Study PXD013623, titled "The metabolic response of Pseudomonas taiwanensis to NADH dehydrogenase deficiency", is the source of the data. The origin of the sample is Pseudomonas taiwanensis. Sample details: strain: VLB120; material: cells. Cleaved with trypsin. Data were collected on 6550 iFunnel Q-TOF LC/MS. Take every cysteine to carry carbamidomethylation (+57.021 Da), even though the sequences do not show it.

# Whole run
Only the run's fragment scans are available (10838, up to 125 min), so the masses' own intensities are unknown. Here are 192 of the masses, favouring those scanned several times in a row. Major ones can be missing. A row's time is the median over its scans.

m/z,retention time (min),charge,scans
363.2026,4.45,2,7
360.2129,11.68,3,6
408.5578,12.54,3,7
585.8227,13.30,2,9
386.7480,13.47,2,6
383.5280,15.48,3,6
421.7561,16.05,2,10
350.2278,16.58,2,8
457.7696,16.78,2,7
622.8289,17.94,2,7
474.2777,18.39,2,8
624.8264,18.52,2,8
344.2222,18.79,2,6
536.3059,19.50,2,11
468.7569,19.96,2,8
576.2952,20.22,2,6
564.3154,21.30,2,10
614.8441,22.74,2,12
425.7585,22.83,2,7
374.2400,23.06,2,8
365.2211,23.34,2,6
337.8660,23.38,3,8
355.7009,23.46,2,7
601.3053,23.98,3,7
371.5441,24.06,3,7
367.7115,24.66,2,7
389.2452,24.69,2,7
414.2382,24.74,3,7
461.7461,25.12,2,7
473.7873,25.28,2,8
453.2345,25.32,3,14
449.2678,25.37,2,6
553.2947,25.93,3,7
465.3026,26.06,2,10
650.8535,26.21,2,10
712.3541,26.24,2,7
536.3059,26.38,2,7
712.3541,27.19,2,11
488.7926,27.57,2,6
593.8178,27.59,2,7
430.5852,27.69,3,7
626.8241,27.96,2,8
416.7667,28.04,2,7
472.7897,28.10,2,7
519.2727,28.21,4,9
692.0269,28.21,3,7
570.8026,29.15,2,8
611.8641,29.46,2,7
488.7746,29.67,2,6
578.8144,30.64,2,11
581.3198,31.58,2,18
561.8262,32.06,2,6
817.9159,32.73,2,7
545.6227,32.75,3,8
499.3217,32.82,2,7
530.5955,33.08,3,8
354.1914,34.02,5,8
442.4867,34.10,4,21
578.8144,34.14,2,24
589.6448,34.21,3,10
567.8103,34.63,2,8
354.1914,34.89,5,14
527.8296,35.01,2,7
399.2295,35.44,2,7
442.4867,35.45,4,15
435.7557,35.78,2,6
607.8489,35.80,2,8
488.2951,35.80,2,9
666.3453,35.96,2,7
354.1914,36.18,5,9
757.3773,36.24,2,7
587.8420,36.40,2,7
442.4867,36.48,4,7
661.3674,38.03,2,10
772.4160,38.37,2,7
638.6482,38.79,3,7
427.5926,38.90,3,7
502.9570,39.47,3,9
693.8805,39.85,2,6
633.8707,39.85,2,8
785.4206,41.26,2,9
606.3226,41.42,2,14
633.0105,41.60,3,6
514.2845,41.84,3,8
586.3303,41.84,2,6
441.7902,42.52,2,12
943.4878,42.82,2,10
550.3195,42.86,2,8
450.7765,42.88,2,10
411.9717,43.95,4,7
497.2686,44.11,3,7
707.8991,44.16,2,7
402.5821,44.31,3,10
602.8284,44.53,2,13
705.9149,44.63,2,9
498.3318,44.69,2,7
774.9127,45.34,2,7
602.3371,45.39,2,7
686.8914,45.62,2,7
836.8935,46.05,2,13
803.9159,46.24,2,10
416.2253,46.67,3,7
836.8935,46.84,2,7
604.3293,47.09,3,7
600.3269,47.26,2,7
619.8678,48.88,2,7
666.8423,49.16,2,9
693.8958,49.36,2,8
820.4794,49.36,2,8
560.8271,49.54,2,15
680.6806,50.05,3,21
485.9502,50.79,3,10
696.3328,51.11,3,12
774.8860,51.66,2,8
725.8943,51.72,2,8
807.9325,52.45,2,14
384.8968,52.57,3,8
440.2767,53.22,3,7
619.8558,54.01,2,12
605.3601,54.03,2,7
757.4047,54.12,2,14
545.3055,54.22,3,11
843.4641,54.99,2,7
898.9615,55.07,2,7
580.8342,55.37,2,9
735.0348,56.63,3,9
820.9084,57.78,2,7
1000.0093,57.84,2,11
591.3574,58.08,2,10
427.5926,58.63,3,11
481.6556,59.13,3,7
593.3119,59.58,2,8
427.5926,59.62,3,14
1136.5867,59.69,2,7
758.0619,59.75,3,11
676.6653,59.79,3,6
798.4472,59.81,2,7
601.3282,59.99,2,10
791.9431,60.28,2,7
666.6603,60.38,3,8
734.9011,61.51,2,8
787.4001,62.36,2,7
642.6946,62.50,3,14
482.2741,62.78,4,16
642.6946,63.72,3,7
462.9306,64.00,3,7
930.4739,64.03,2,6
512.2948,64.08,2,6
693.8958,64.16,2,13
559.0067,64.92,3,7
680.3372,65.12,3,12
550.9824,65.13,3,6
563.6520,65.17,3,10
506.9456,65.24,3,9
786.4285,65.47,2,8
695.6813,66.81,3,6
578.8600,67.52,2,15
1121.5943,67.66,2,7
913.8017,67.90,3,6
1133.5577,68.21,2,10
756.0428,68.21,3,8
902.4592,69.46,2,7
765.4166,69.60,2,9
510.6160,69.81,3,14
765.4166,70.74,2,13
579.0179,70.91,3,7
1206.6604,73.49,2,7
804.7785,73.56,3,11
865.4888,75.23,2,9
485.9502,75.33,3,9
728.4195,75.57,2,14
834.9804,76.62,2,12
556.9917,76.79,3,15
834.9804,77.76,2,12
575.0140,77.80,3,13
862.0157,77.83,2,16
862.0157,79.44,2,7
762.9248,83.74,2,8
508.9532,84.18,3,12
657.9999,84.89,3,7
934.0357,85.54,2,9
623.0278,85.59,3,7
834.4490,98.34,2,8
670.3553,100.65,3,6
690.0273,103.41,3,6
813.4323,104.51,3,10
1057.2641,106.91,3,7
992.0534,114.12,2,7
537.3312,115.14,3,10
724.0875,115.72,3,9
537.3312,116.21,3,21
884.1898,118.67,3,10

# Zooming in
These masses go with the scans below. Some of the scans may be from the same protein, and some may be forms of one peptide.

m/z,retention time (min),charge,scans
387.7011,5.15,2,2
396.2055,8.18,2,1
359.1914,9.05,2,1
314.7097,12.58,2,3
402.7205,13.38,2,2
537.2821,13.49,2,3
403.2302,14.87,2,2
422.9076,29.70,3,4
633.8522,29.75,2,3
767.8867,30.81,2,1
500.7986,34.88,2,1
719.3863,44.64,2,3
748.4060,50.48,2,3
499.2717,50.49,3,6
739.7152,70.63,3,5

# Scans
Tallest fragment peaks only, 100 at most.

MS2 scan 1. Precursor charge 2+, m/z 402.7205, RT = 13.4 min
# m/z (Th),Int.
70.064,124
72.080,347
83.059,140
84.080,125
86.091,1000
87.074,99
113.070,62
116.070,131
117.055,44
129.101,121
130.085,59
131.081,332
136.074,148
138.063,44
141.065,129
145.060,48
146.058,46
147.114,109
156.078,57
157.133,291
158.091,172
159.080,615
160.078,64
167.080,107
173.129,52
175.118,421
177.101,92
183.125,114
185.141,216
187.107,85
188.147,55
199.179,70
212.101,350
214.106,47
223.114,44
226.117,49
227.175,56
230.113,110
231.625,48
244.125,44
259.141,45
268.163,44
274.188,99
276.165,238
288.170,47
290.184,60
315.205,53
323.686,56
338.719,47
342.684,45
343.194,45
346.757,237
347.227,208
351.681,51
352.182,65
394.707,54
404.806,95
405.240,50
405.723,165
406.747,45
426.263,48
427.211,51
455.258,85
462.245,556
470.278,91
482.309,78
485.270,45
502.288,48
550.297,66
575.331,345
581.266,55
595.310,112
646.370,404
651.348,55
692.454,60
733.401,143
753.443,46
What each peak is: 462.245 (y3) | 175.118 (y1) | 646.370 (y5) | 212.101 (b3-H2O) | 575.331 (y4) | 131.081 (a2) | 276.165 (y2) | 158.091 (y1-NH3) | 733.401 (y6) | 141.065 (b2-H2O) | 230.113 (b3) | 323.686 (y5^2) | 315.205 (a4) | 288.170 (y4^2) | 343.194 (b4) | 259.141 (y2-NH3)
ID: ASALWTR [near certain]
Source protein: Chaperone protein HtpG (htpG, A0ABR6V126)

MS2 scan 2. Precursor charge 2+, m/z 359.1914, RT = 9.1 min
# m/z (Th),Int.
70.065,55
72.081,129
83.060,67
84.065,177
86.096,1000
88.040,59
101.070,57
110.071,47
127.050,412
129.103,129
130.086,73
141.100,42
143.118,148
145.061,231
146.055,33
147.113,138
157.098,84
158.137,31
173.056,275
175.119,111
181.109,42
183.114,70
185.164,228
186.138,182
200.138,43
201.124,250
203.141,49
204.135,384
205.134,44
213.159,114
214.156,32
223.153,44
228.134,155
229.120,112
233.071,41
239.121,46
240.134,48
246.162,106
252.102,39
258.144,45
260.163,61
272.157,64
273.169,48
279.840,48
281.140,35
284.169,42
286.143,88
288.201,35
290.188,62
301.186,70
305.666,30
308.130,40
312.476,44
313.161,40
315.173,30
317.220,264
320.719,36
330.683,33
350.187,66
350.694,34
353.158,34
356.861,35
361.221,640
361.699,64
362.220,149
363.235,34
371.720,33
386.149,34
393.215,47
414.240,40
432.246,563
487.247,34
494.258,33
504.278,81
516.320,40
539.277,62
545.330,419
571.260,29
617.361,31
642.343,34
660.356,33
What each peak is: 86.096 (immonium L/I) | 432.246 (y4) | 545.330 (y5) | 204.135 (y2) | 173.056 (b2) | 317.220 (y3) | 201.124 (int(DL-CO)) | 145.061 (a2) | 147.113 (y1) | 129.103 (y1-H2O) | 229.120 (int(DL)) | 286.143 (b3) | 130.086 (y1-NH3) | 350.187 (p-H2O^2) | 88.040 (immonium D) | 273.169 (y5^2) | 258.144 (a3) | 414.240 (y4-H2O) | 642.343 (y6-H2O) | 330.683 (y6^2) | 660.356 (y6)
ID: GDLDLGK [near certain]
Source protein: Chaperone protein HtpG (htpG, A0ABR6V126)

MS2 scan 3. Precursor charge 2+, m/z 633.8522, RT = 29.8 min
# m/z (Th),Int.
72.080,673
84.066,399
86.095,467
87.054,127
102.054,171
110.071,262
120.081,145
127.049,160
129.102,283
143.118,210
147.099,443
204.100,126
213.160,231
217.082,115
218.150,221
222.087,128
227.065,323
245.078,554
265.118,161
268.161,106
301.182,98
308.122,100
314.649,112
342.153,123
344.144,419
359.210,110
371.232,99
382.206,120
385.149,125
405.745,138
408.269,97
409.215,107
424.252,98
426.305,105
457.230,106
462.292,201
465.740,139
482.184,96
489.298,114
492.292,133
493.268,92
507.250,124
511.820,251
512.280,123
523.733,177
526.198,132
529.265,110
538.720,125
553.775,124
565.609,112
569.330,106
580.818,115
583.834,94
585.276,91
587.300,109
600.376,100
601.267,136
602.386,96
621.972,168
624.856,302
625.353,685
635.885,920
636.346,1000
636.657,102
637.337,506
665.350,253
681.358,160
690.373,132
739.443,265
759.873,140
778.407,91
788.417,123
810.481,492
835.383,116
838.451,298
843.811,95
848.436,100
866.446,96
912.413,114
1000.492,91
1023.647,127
What each peak is: 72.080 (immonium V) | 245.078 (b2) | 810.481 (y8) | 86.095 (immonium L/I) | 344.144 (b3) | 227.065 (b2-H2O) | 624.856 (p-H2O^2) | 129.102 (y1-H2O) | 739.443 (y7) | 110.071 (immonium H) | 511.820 (y10^2) | 218.150 (y2) | 462.292 (y9^2) | 102.054 (a1) | 405.745 (y8^2) | 217.082 (a2) | 489.298 (y5) | 409.215 (b8-H2O^2) | 457.230 (b4) | 569.330 (y11^2) | 602.386 (y6) | 778.407 (b7)
ID: EDVIAHLGTIAK [near certain]
Source protein: Chaperone protein HtpG (htpG, A0ABR6V126)

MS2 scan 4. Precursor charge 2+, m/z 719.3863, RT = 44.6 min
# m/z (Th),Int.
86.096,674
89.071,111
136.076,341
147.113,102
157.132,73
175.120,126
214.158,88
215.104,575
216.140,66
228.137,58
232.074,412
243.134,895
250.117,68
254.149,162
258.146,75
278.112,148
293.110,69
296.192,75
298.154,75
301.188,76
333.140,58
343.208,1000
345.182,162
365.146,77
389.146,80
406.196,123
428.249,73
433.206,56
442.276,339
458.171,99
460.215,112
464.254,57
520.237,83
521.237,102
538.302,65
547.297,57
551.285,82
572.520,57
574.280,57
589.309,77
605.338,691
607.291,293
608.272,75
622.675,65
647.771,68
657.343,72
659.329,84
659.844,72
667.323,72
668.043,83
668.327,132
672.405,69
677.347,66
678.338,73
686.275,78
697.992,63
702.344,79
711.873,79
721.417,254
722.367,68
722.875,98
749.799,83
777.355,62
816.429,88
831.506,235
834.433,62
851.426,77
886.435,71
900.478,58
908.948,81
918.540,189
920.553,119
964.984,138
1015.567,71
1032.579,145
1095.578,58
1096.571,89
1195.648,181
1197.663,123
What each peak is: 343.208 (y3) | 243.134 (b2) | 605.338 (y5) | 86.096 (immonium L/I) | 136.076 (immonium Y) | 442.276 (y4) | 831.506 (y7) | 918.540 (y8) | 1195.648 (y10) | 278.112 (int(YN)) | 1032.579 (y9) | 175.120 (y1) | 406.196 (b3) | 520.237 (b4) | 702.344 (b6-H2O) | 365.146 (int(YNS)) | 428.249 (int(NSLL)) | 293.110 (int(EY)) | 250.117 (int(YN-CO)) | 1095.578 (b9)
ID: LEYNSLLYVPAR [near certain]
Source protein: Chaperone protein HtpG (htpG, A0ABR6V126)

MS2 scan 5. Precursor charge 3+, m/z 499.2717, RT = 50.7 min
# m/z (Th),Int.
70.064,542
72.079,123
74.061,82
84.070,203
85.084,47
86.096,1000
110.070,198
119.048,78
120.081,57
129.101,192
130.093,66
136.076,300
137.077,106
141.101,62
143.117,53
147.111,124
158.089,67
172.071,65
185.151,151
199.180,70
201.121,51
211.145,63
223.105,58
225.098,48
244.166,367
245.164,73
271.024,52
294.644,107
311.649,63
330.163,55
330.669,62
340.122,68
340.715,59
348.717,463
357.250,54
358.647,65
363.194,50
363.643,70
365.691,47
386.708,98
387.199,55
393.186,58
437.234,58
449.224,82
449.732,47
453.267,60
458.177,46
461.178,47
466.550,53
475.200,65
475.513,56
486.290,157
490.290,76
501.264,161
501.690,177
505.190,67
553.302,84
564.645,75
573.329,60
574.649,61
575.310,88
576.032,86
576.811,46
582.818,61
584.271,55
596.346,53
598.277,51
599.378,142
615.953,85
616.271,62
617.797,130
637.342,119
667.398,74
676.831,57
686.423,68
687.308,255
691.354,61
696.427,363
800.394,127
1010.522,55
What each peak is: 86.096 (immonium L/I) | 70.064 (immonium P) | 348.717 (y6^2) | 244.166 (y2) | 696.427 (y6) | 136.076 (immonium Y) | 687.308 (b6) | 110.070 (immonium H) | 129.101 (y1-H2O) | 486.290 (y4) | 599.378 (y5) | 800.394 (b7) | 147.111 (y1) | 449.224 (b8^2) | 74.061 (y1^2) | 340.122 (int(SDH)) | 211.145 (int(LP)) | 616.271 (b5) | 453.267 (int(LPIE)) | 223.105 (a2) | 1010.522 (b9) | 357.250 (y3)
ID: YSDHIALPIELPK [near certain]
Source protein: Chaperone protein HtpG (htpG, A0ABR6V126)

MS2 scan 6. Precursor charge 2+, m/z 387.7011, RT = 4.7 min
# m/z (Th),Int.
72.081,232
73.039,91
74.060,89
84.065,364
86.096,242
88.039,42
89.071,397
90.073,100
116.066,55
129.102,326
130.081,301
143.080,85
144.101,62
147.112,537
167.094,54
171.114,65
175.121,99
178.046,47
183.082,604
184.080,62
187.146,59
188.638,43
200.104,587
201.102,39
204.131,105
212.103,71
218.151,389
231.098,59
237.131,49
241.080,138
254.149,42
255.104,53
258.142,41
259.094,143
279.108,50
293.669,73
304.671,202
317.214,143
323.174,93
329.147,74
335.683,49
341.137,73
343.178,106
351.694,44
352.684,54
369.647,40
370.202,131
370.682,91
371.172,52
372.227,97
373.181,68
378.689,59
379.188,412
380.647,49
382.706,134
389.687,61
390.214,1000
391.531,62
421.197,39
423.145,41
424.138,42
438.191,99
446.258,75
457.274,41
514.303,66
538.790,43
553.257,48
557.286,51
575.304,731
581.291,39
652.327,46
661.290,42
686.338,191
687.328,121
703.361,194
What each peak is: 575.304 (y5) | 200.104 (b2) | 147.112 (y1) | 379.188 (p-NH3^2) | 218.151 (y2) | 129.102 (y1-H2O) | 72.081 (immonium V) | 703.361 (y6) | 686.338 (y6-NH3) | 317.214 (y3) | 343.178 (y6-H2O^2) | 446.258 (y4) | 329.147 (b3) | 557.286 (y5-H2O)
ID: AQEEVAK [near certain]
Source protein: Chaperone protein HtpG (htpG, A0ABR6V126)

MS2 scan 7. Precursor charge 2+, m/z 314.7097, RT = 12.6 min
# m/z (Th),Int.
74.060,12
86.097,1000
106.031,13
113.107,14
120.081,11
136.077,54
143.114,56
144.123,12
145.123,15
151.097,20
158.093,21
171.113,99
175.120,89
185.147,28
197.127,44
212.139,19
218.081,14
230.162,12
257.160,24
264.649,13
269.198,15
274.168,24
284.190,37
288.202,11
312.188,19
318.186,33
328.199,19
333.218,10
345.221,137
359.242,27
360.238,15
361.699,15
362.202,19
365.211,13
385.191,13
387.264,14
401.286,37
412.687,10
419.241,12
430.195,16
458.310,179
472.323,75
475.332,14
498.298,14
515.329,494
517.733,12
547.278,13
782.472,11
What each peak is: none
ID: no peptide assigned

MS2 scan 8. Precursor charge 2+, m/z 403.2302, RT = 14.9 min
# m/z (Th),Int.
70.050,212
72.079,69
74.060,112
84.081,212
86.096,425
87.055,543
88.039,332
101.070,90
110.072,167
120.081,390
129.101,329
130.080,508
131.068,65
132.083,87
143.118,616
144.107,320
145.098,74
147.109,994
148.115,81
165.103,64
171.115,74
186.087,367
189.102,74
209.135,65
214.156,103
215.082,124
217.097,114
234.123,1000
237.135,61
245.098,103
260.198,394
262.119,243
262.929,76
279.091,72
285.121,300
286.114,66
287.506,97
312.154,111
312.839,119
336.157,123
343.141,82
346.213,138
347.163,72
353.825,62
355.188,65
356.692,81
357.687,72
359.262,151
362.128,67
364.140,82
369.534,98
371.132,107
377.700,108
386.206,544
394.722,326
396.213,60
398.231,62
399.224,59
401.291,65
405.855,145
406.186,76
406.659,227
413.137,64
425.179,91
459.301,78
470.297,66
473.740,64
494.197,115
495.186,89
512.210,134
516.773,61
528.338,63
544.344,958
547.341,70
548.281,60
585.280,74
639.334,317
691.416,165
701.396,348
What each peak is: 234.123 (a2) | 544.344 (y5) | 87.055 (a1) | 86.096 (immonium L/I) | 260.198 (y2) | 120.081 (immonium F) | 129.101 (y1-H2O) | 394.722 (p-NH3^2) | 262.119 (b2) | 84.081 (immonium K-NH3) | 691.416 (y6) | 359.262 (y3) | 346.213 (y6^2) | 101.070 (immonium Q) | 72.079 (immonium V) | 470.297 (y4-NH3)
ID: NFGQVLK [very likely]
Source protein: Chaperone protein HtpG (htpG, A0ABR6V126)

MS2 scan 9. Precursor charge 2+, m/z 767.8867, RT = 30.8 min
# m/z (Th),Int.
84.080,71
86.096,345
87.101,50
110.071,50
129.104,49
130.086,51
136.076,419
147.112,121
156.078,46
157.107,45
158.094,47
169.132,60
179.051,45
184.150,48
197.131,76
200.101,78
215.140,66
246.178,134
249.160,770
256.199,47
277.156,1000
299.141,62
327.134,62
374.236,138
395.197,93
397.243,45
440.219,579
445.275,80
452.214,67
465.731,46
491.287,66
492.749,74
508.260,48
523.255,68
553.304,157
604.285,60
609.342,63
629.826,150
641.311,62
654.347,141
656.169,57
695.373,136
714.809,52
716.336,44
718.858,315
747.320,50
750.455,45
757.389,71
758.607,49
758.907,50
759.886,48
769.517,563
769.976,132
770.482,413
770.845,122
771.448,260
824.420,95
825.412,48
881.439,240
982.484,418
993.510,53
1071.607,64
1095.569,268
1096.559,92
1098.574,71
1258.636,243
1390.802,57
What each peak is: 277.156 (b2) | 249.160 (a2) | 440.219 (b3) | 136.076 (immonium Y) | 982.484 (y9) | 86.096 (immonium L/I) | 1095.569 (y10) | 1258.636 (y11) | 881.439 (y8) | 553.304 (b4) | 629.826 (y11^2) | 654.347 (b5) | 374.236 (y3) | 695.373 (y6) | 246.178 (y2) | 147.112 (y1) | 824.420 (y7) | 445.275 (y4) | 197.131 (int(LT-H2O)) | 84.080 (immonium K-NH3) | 215.140 (int(LT)) | 327.134 (int(YY)) | 299.141 (int(YY-CO)) | 130.086 (y1-NH3) | 129.104 (y1-H2O)
ID: IYYLTGESYAQVK [near certain]
Source protein: Chaperone protein HtpG (htpG, A0ABR6V126)

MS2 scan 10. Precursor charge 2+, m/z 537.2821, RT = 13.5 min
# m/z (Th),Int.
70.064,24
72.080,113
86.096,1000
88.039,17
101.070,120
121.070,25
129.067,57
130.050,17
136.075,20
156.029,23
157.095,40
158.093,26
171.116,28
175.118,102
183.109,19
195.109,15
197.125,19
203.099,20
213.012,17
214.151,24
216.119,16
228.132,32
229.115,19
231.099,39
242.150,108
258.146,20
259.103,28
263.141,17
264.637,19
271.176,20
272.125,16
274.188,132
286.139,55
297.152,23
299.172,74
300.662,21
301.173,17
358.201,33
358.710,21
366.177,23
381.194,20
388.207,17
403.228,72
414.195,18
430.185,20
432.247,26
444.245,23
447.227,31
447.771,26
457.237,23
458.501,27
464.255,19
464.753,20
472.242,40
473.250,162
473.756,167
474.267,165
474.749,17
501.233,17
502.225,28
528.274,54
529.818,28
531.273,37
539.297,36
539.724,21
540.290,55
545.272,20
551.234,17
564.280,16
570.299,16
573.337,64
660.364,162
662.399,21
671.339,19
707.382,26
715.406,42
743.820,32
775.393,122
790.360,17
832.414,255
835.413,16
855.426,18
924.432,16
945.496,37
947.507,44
What each peak is: 86.096 (immonium L/I) | 832.414 (y8) | 473.756 (y9^2 M+1) | 474.267 (y4) | 660.364 (y6) | 473.250 (y9^2) | 274.188 (y2) | 775.393 (y7) | 101.070 (a2) | 72.080 (immonium V) | 242.150 (b3) | 175.118 (y1) | 299.172 (b4) | 403.228 (y3) | 573.337 (y5) | 129.067 (b2) | 286.139 (int(LGD)) | 528.274 (p-H2O^2) | 945.496 (y9) | 158.093 (y1-NH3) | 214.151 (a3) | 457.237 (y4-NH3) | 258.146 (int(SVA)) | 464.753 (y9-H2O^2 M+1) | 271.176 (a4) | 464.255 (y9-H2O^2) | 671.339 (b8) | 414.195 (b5) | 88.039 (immonium D) | 388.207 (y7^2) | 501.233 (b6)
ID: GALGDSVAEVR [near certain]
Source protein: Chaperone protein HtpG (htpG, A0ABR6V126)

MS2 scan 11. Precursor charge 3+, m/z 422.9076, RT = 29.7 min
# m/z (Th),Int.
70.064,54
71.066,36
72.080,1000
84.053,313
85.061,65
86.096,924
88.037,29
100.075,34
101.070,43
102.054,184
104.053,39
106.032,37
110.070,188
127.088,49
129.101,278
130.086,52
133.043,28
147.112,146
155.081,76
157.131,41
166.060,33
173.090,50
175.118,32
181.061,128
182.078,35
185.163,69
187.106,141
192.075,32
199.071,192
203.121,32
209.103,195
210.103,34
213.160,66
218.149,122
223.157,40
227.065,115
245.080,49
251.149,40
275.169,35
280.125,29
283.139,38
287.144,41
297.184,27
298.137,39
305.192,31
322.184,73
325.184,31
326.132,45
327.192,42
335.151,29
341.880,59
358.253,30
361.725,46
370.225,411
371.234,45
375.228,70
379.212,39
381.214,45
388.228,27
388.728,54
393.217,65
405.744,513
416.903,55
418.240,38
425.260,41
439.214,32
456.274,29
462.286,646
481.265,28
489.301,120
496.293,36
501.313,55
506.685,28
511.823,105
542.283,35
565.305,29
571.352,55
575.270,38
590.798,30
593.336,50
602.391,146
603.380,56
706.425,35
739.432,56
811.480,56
Same neutral mass as scan 3, at another charge and at about the same time. Shared peaks include scan 3's b2, y2, y5, y6, y8^2, y9^2 and y10^2.
What each peak is: 72.080 (immonium V) | 86.096 (immonium L/I) | 462.286 (y9^2) | 405.744 (y8^2) | 370.225 (y7^2) | 129.101 (y1-H2O) | 209.103 (int(AH)) | 110.070 (immonium H) | 102.054 (a1) | 602.391 (y6) | 147.112 (y1) | 218.149 (y2) | 489.301 (y5) | 227.065 (b2-H2O) | 511.823 (y10^2) | 322.184 (int(IAH)) | 185.163 (int(VI-CO)) | 213.160 (int(VI)) | 416.903 (p-H2O^3) | 130.086 (y1-NH3) | 245.080 (b2) | 326.132 (b3-H2O) | 251.149 (int(HL)) | 223.157 (int(HL-CO)) | 439.214 (b4-H2O)
ID: EDVIAHLGTIAK [very likely]
Source protein: Chaperone protein HtpG (htpG, A0ABR6V126)

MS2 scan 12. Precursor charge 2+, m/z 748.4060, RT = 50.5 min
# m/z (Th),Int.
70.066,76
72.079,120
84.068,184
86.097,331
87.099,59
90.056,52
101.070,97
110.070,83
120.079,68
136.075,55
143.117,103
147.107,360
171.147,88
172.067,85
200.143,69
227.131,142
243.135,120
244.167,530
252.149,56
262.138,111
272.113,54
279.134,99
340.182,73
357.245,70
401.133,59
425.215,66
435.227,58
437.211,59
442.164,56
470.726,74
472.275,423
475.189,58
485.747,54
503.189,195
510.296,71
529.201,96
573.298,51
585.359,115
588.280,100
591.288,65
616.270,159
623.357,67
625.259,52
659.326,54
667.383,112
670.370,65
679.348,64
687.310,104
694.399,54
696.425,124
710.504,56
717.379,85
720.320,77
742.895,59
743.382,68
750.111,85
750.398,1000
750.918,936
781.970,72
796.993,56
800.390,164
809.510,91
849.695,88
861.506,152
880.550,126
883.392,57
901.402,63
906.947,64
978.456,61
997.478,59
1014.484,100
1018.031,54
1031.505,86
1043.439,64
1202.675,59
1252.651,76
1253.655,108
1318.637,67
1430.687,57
Same neutral mass as scan 5, in a different charge state and at about the same time. Recurring here: that scan's b5, b6, b7, y2, y3 and y6.
What each peak is: 244.167 (y2) | 86.097 (immonium L/I) | 503.189 (b4) | 800.390 (b7) | 616.270 (b5) | 880.550 (y8) | 696.425 (y6) | 1253.655 (b11 M+1) | 687.310 (b6) | 809.510 (y7) | 110.070 (immonium H) | 1252.651 (b11) | 70.066 (immonium P) | 340.182 (int(PIE)) | 357.245 (y3) | 623.357 (y11^2) | 87.099 (immonium L/I M+1) | 437.211 (int(DHIA)) | 475.189 (a4) | 136.075 (immonium Y)
ID: YSDHIALPIELPK [near certain]
Source protein: Chaperone protein HtpG (htpG, A0ABR6V126)

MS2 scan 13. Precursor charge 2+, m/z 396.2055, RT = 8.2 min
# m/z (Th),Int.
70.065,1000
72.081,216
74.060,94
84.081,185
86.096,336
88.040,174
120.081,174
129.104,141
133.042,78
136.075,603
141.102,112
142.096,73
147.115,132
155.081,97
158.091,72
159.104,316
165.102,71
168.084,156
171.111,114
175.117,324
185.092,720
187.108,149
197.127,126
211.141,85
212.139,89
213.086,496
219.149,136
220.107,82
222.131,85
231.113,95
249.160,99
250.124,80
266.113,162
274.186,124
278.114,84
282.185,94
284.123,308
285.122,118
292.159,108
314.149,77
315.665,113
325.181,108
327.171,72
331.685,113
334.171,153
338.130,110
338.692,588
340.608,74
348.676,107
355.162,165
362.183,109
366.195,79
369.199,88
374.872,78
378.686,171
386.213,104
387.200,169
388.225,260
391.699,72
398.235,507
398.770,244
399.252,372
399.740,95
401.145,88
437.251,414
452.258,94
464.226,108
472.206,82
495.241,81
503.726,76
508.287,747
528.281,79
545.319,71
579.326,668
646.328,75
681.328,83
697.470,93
What each peak is: 70.065 (immonium P) | 508.287 (y4) | 185.092 (a2) | 579.326 (y5) | 136.075 (immonium Y) | 338.692 (y6^2) | 213.086 (b2) | 437.251 (y3) | 175.117 (y1) | 284.123 (b3) | 72.081 (immonium V) | 88.040 (a1) | 387.200 (p-H2O^2) | 355.162 (b4) | 266.113 (b3-H2O) | 274.186 (y2) | 158.091 (y1-NH3)
ID: DPAAYVR [near certain]
Source protein: Chaperone protein HtpG (htpG, A0ABR6V126)

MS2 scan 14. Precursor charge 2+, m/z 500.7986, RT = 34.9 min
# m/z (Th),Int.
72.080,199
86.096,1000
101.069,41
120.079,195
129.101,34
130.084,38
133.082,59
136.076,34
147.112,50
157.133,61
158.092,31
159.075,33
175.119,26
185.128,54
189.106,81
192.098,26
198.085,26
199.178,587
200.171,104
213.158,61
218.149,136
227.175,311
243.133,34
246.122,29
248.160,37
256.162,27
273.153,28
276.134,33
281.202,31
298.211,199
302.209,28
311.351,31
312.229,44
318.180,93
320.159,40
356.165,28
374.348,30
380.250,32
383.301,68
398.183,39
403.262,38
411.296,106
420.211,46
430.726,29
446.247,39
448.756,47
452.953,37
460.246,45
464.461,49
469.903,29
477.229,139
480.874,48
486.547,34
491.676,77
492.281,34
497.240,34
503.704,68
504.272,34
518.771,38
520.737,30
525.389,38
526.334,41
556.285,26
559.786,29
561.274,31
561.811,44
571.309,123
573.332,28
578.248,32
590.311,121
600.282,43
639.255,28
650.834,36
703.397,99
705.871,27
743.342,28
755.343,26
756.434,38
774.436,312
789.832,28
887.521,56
What each peak is: 86.096 (immonium L/I) | 199.178 (a2) | 774.436 (y8) | 227.175 (b2) | 298.211 (b3) | 477.229 (y5) | 218.149 (y2) | 590.311 (y6) | 411.296 (b4) | 703.397 (y7) | 383.301 (a4) | 157.133 (int(LA-CO)) | 887.521 (y9) | 185.128 (int(LA)) | 147.112 (y1) | 420.211 (y4) | 130.084 (y1-NH3) | 129.101 (y1-H2O)
ID: LLALLGSDAK [very likely]
Source protein: DNA topoisomerase 4 subunit A (parC, A0ABR6V361)

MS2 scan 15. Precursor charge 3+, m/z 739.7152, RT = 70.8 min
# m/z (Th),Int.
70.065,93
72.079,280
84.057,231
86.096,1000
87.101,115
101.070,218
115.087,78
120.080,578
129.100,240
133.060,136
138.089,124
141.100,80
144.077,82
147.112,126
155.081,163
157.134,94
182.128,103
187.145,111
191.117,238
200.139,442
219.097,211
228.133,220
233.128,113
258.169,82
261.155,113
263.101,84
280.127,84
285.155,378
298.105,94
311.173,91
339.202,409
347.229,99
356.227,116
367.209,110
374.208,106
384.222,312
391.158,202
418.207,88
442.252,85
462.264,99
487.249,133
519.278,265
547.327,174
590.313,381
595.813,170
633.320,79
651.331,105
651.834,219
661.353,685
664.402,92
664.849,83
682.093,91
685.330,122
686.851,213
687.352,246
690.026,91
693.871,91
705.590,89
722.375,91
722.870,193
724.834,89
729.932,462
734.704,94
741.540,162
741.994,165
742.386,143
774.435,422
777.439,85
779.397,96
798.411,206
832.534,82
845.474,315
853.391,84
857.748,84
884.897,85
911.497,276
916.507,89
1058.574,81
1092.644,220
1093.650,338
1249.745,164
What each peak is: 86.096 (immonium L/I) | 661.353 (y7) | 120.080 (immonium F) | 774.435 (y8) | 590.313 (y6) | 845.474 (y9) | 911.497 (b8) | 519.278 (y5) | 687.352 (b12^2 M+1) | 191.117 (a2) | 101.070 (immonium Q) | 686.851 (b12^2) | 798.411 (b7) | 391.158 (int(FDQ)) | 147.112 (y1) | 685.330 (b6) | 651.331 (b11^2) | 347.229 (y3) | 722.375 (b13^2) | 916.507 (y10) | 1058.574 (b9)
ID: FAELSHILFDQAALAAGDSLK [near certain]
Source protein: Chaperone protein HtpG (htpG, A0ABR6V126)
Another precursor seems to contribute: QVGVPYIVVFLNK, charge 2, m/z 738.43; its peaks: 228.133 (b2) | 261.155 (y2) | 285.155 (b3) | 384.222 (b4) | 832.534 (y7) | 1092.644 (y9)

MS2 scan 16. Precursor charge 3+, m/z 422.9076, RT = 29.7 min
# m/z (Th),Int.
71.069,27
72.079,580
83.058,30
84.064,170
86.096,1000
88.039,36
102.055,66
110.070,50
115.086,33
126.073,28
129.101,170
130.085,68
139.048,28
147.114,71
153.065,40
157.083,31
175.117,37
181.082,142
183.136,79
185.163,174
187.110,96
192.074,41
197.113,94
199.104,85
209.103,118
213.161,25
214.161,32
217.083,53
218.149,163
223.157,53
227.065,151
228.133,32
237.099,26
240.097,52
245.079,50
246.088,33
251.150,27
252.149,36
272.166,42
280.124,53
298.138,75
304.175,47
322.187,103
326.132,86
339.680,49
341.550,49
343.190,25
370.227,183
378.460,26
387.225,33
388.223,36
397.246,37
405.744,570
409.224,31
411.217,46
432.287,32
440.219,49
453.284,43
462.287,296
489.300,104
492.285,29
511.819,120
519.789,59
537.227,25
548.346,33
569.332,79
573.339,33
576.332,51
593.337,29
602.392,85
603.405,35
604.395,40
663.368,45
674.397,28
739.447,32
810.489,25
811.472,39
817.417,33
The same precursor as scan 11 and at about the same time. Recurring here: scan 11's y1, y2, y5, y6, y7^2, y8^2, y9^2 and y10^2.
What each peak is: 86.096 (immonium L/I) | 72.079 (immonium V) | 405.744 (y8^2) | 462.287 (y9^2) | 370.227 (y7^2) | 129.101 (y1-H2O) | 218.149 (y2) | 227.065 (b2-H2O) | 511.819 (y10^2) | 209.103 (int(AH)) | 489.300 (y5) | 322.187 (int(IAH)) | 326.132 (b3-H2O) | 602.392 (y6) | 569.332 (y11^2) | 147.114 (y1) | 130.085 (y1-NH3) | 102.055 (a1) | 217.083 (a2) | 223.157 (int(HL-CO)) | 245.079 (b2) | 110.070 (immonium H) | 341.550 (y10^3) | 453.284 (y9-H2O^2) | 88.039 (immonium D) | 817.417 (b8-H2O) | 432.287 (y4) | 739.447 (y7) | 251.150 (int(HL)) | 213.161 (int(VI)) | 810.489 (y8)
ID: EDVIAHLGTIAK [very likely]
Source protein: Chaperone protein HtpG (htpG, A0ABR6V126)

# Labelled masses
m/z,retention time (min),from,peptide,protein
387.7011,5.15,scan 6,AQEEVAK,htpG
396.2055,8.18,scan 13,DPAAYVR,htpG
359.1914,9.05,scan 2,GDLDLGK,htpG
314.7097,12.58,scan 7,not assigned,-
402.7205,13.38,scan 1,ASALWTR,htpG
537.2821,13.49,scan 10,GALGDSVAEVR,htpG
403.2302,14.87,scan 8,NFGQVLK,htpG
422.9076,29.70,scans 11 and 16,EDVIAHLGTIAK,htpG
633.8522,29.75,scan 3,EDVIAHLGTIAK,htpG
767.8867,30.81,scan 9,IYYLTGESYAQVK,htpG
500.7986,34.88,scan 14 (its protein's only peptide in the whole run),LLALLGSDAK,parC (rests on one peptide)
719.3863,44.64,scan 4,LEYNSLLYVPAR,htpG
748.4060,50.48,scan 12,YSDHIALPIELPK,htpG
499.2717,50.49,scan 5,YSDHIALPIELPK,htpG
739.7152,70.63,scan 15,FAELSHILFDQAALAAGDSLK,htpG

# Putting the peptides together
- Scans 1, 2, 3, 4, 5, 6, 8, 9, 10, 11, 12, 13, 15 and 16: 11 peptides of Chaperone protein HtpG (htpG, A0ABR6V126). These scans cover residues 91-102, 203-215, 236-242, 278-289, 383-389, 436-448, 492-498, 507-513, 524-534 and 596-623 of its 634 residues.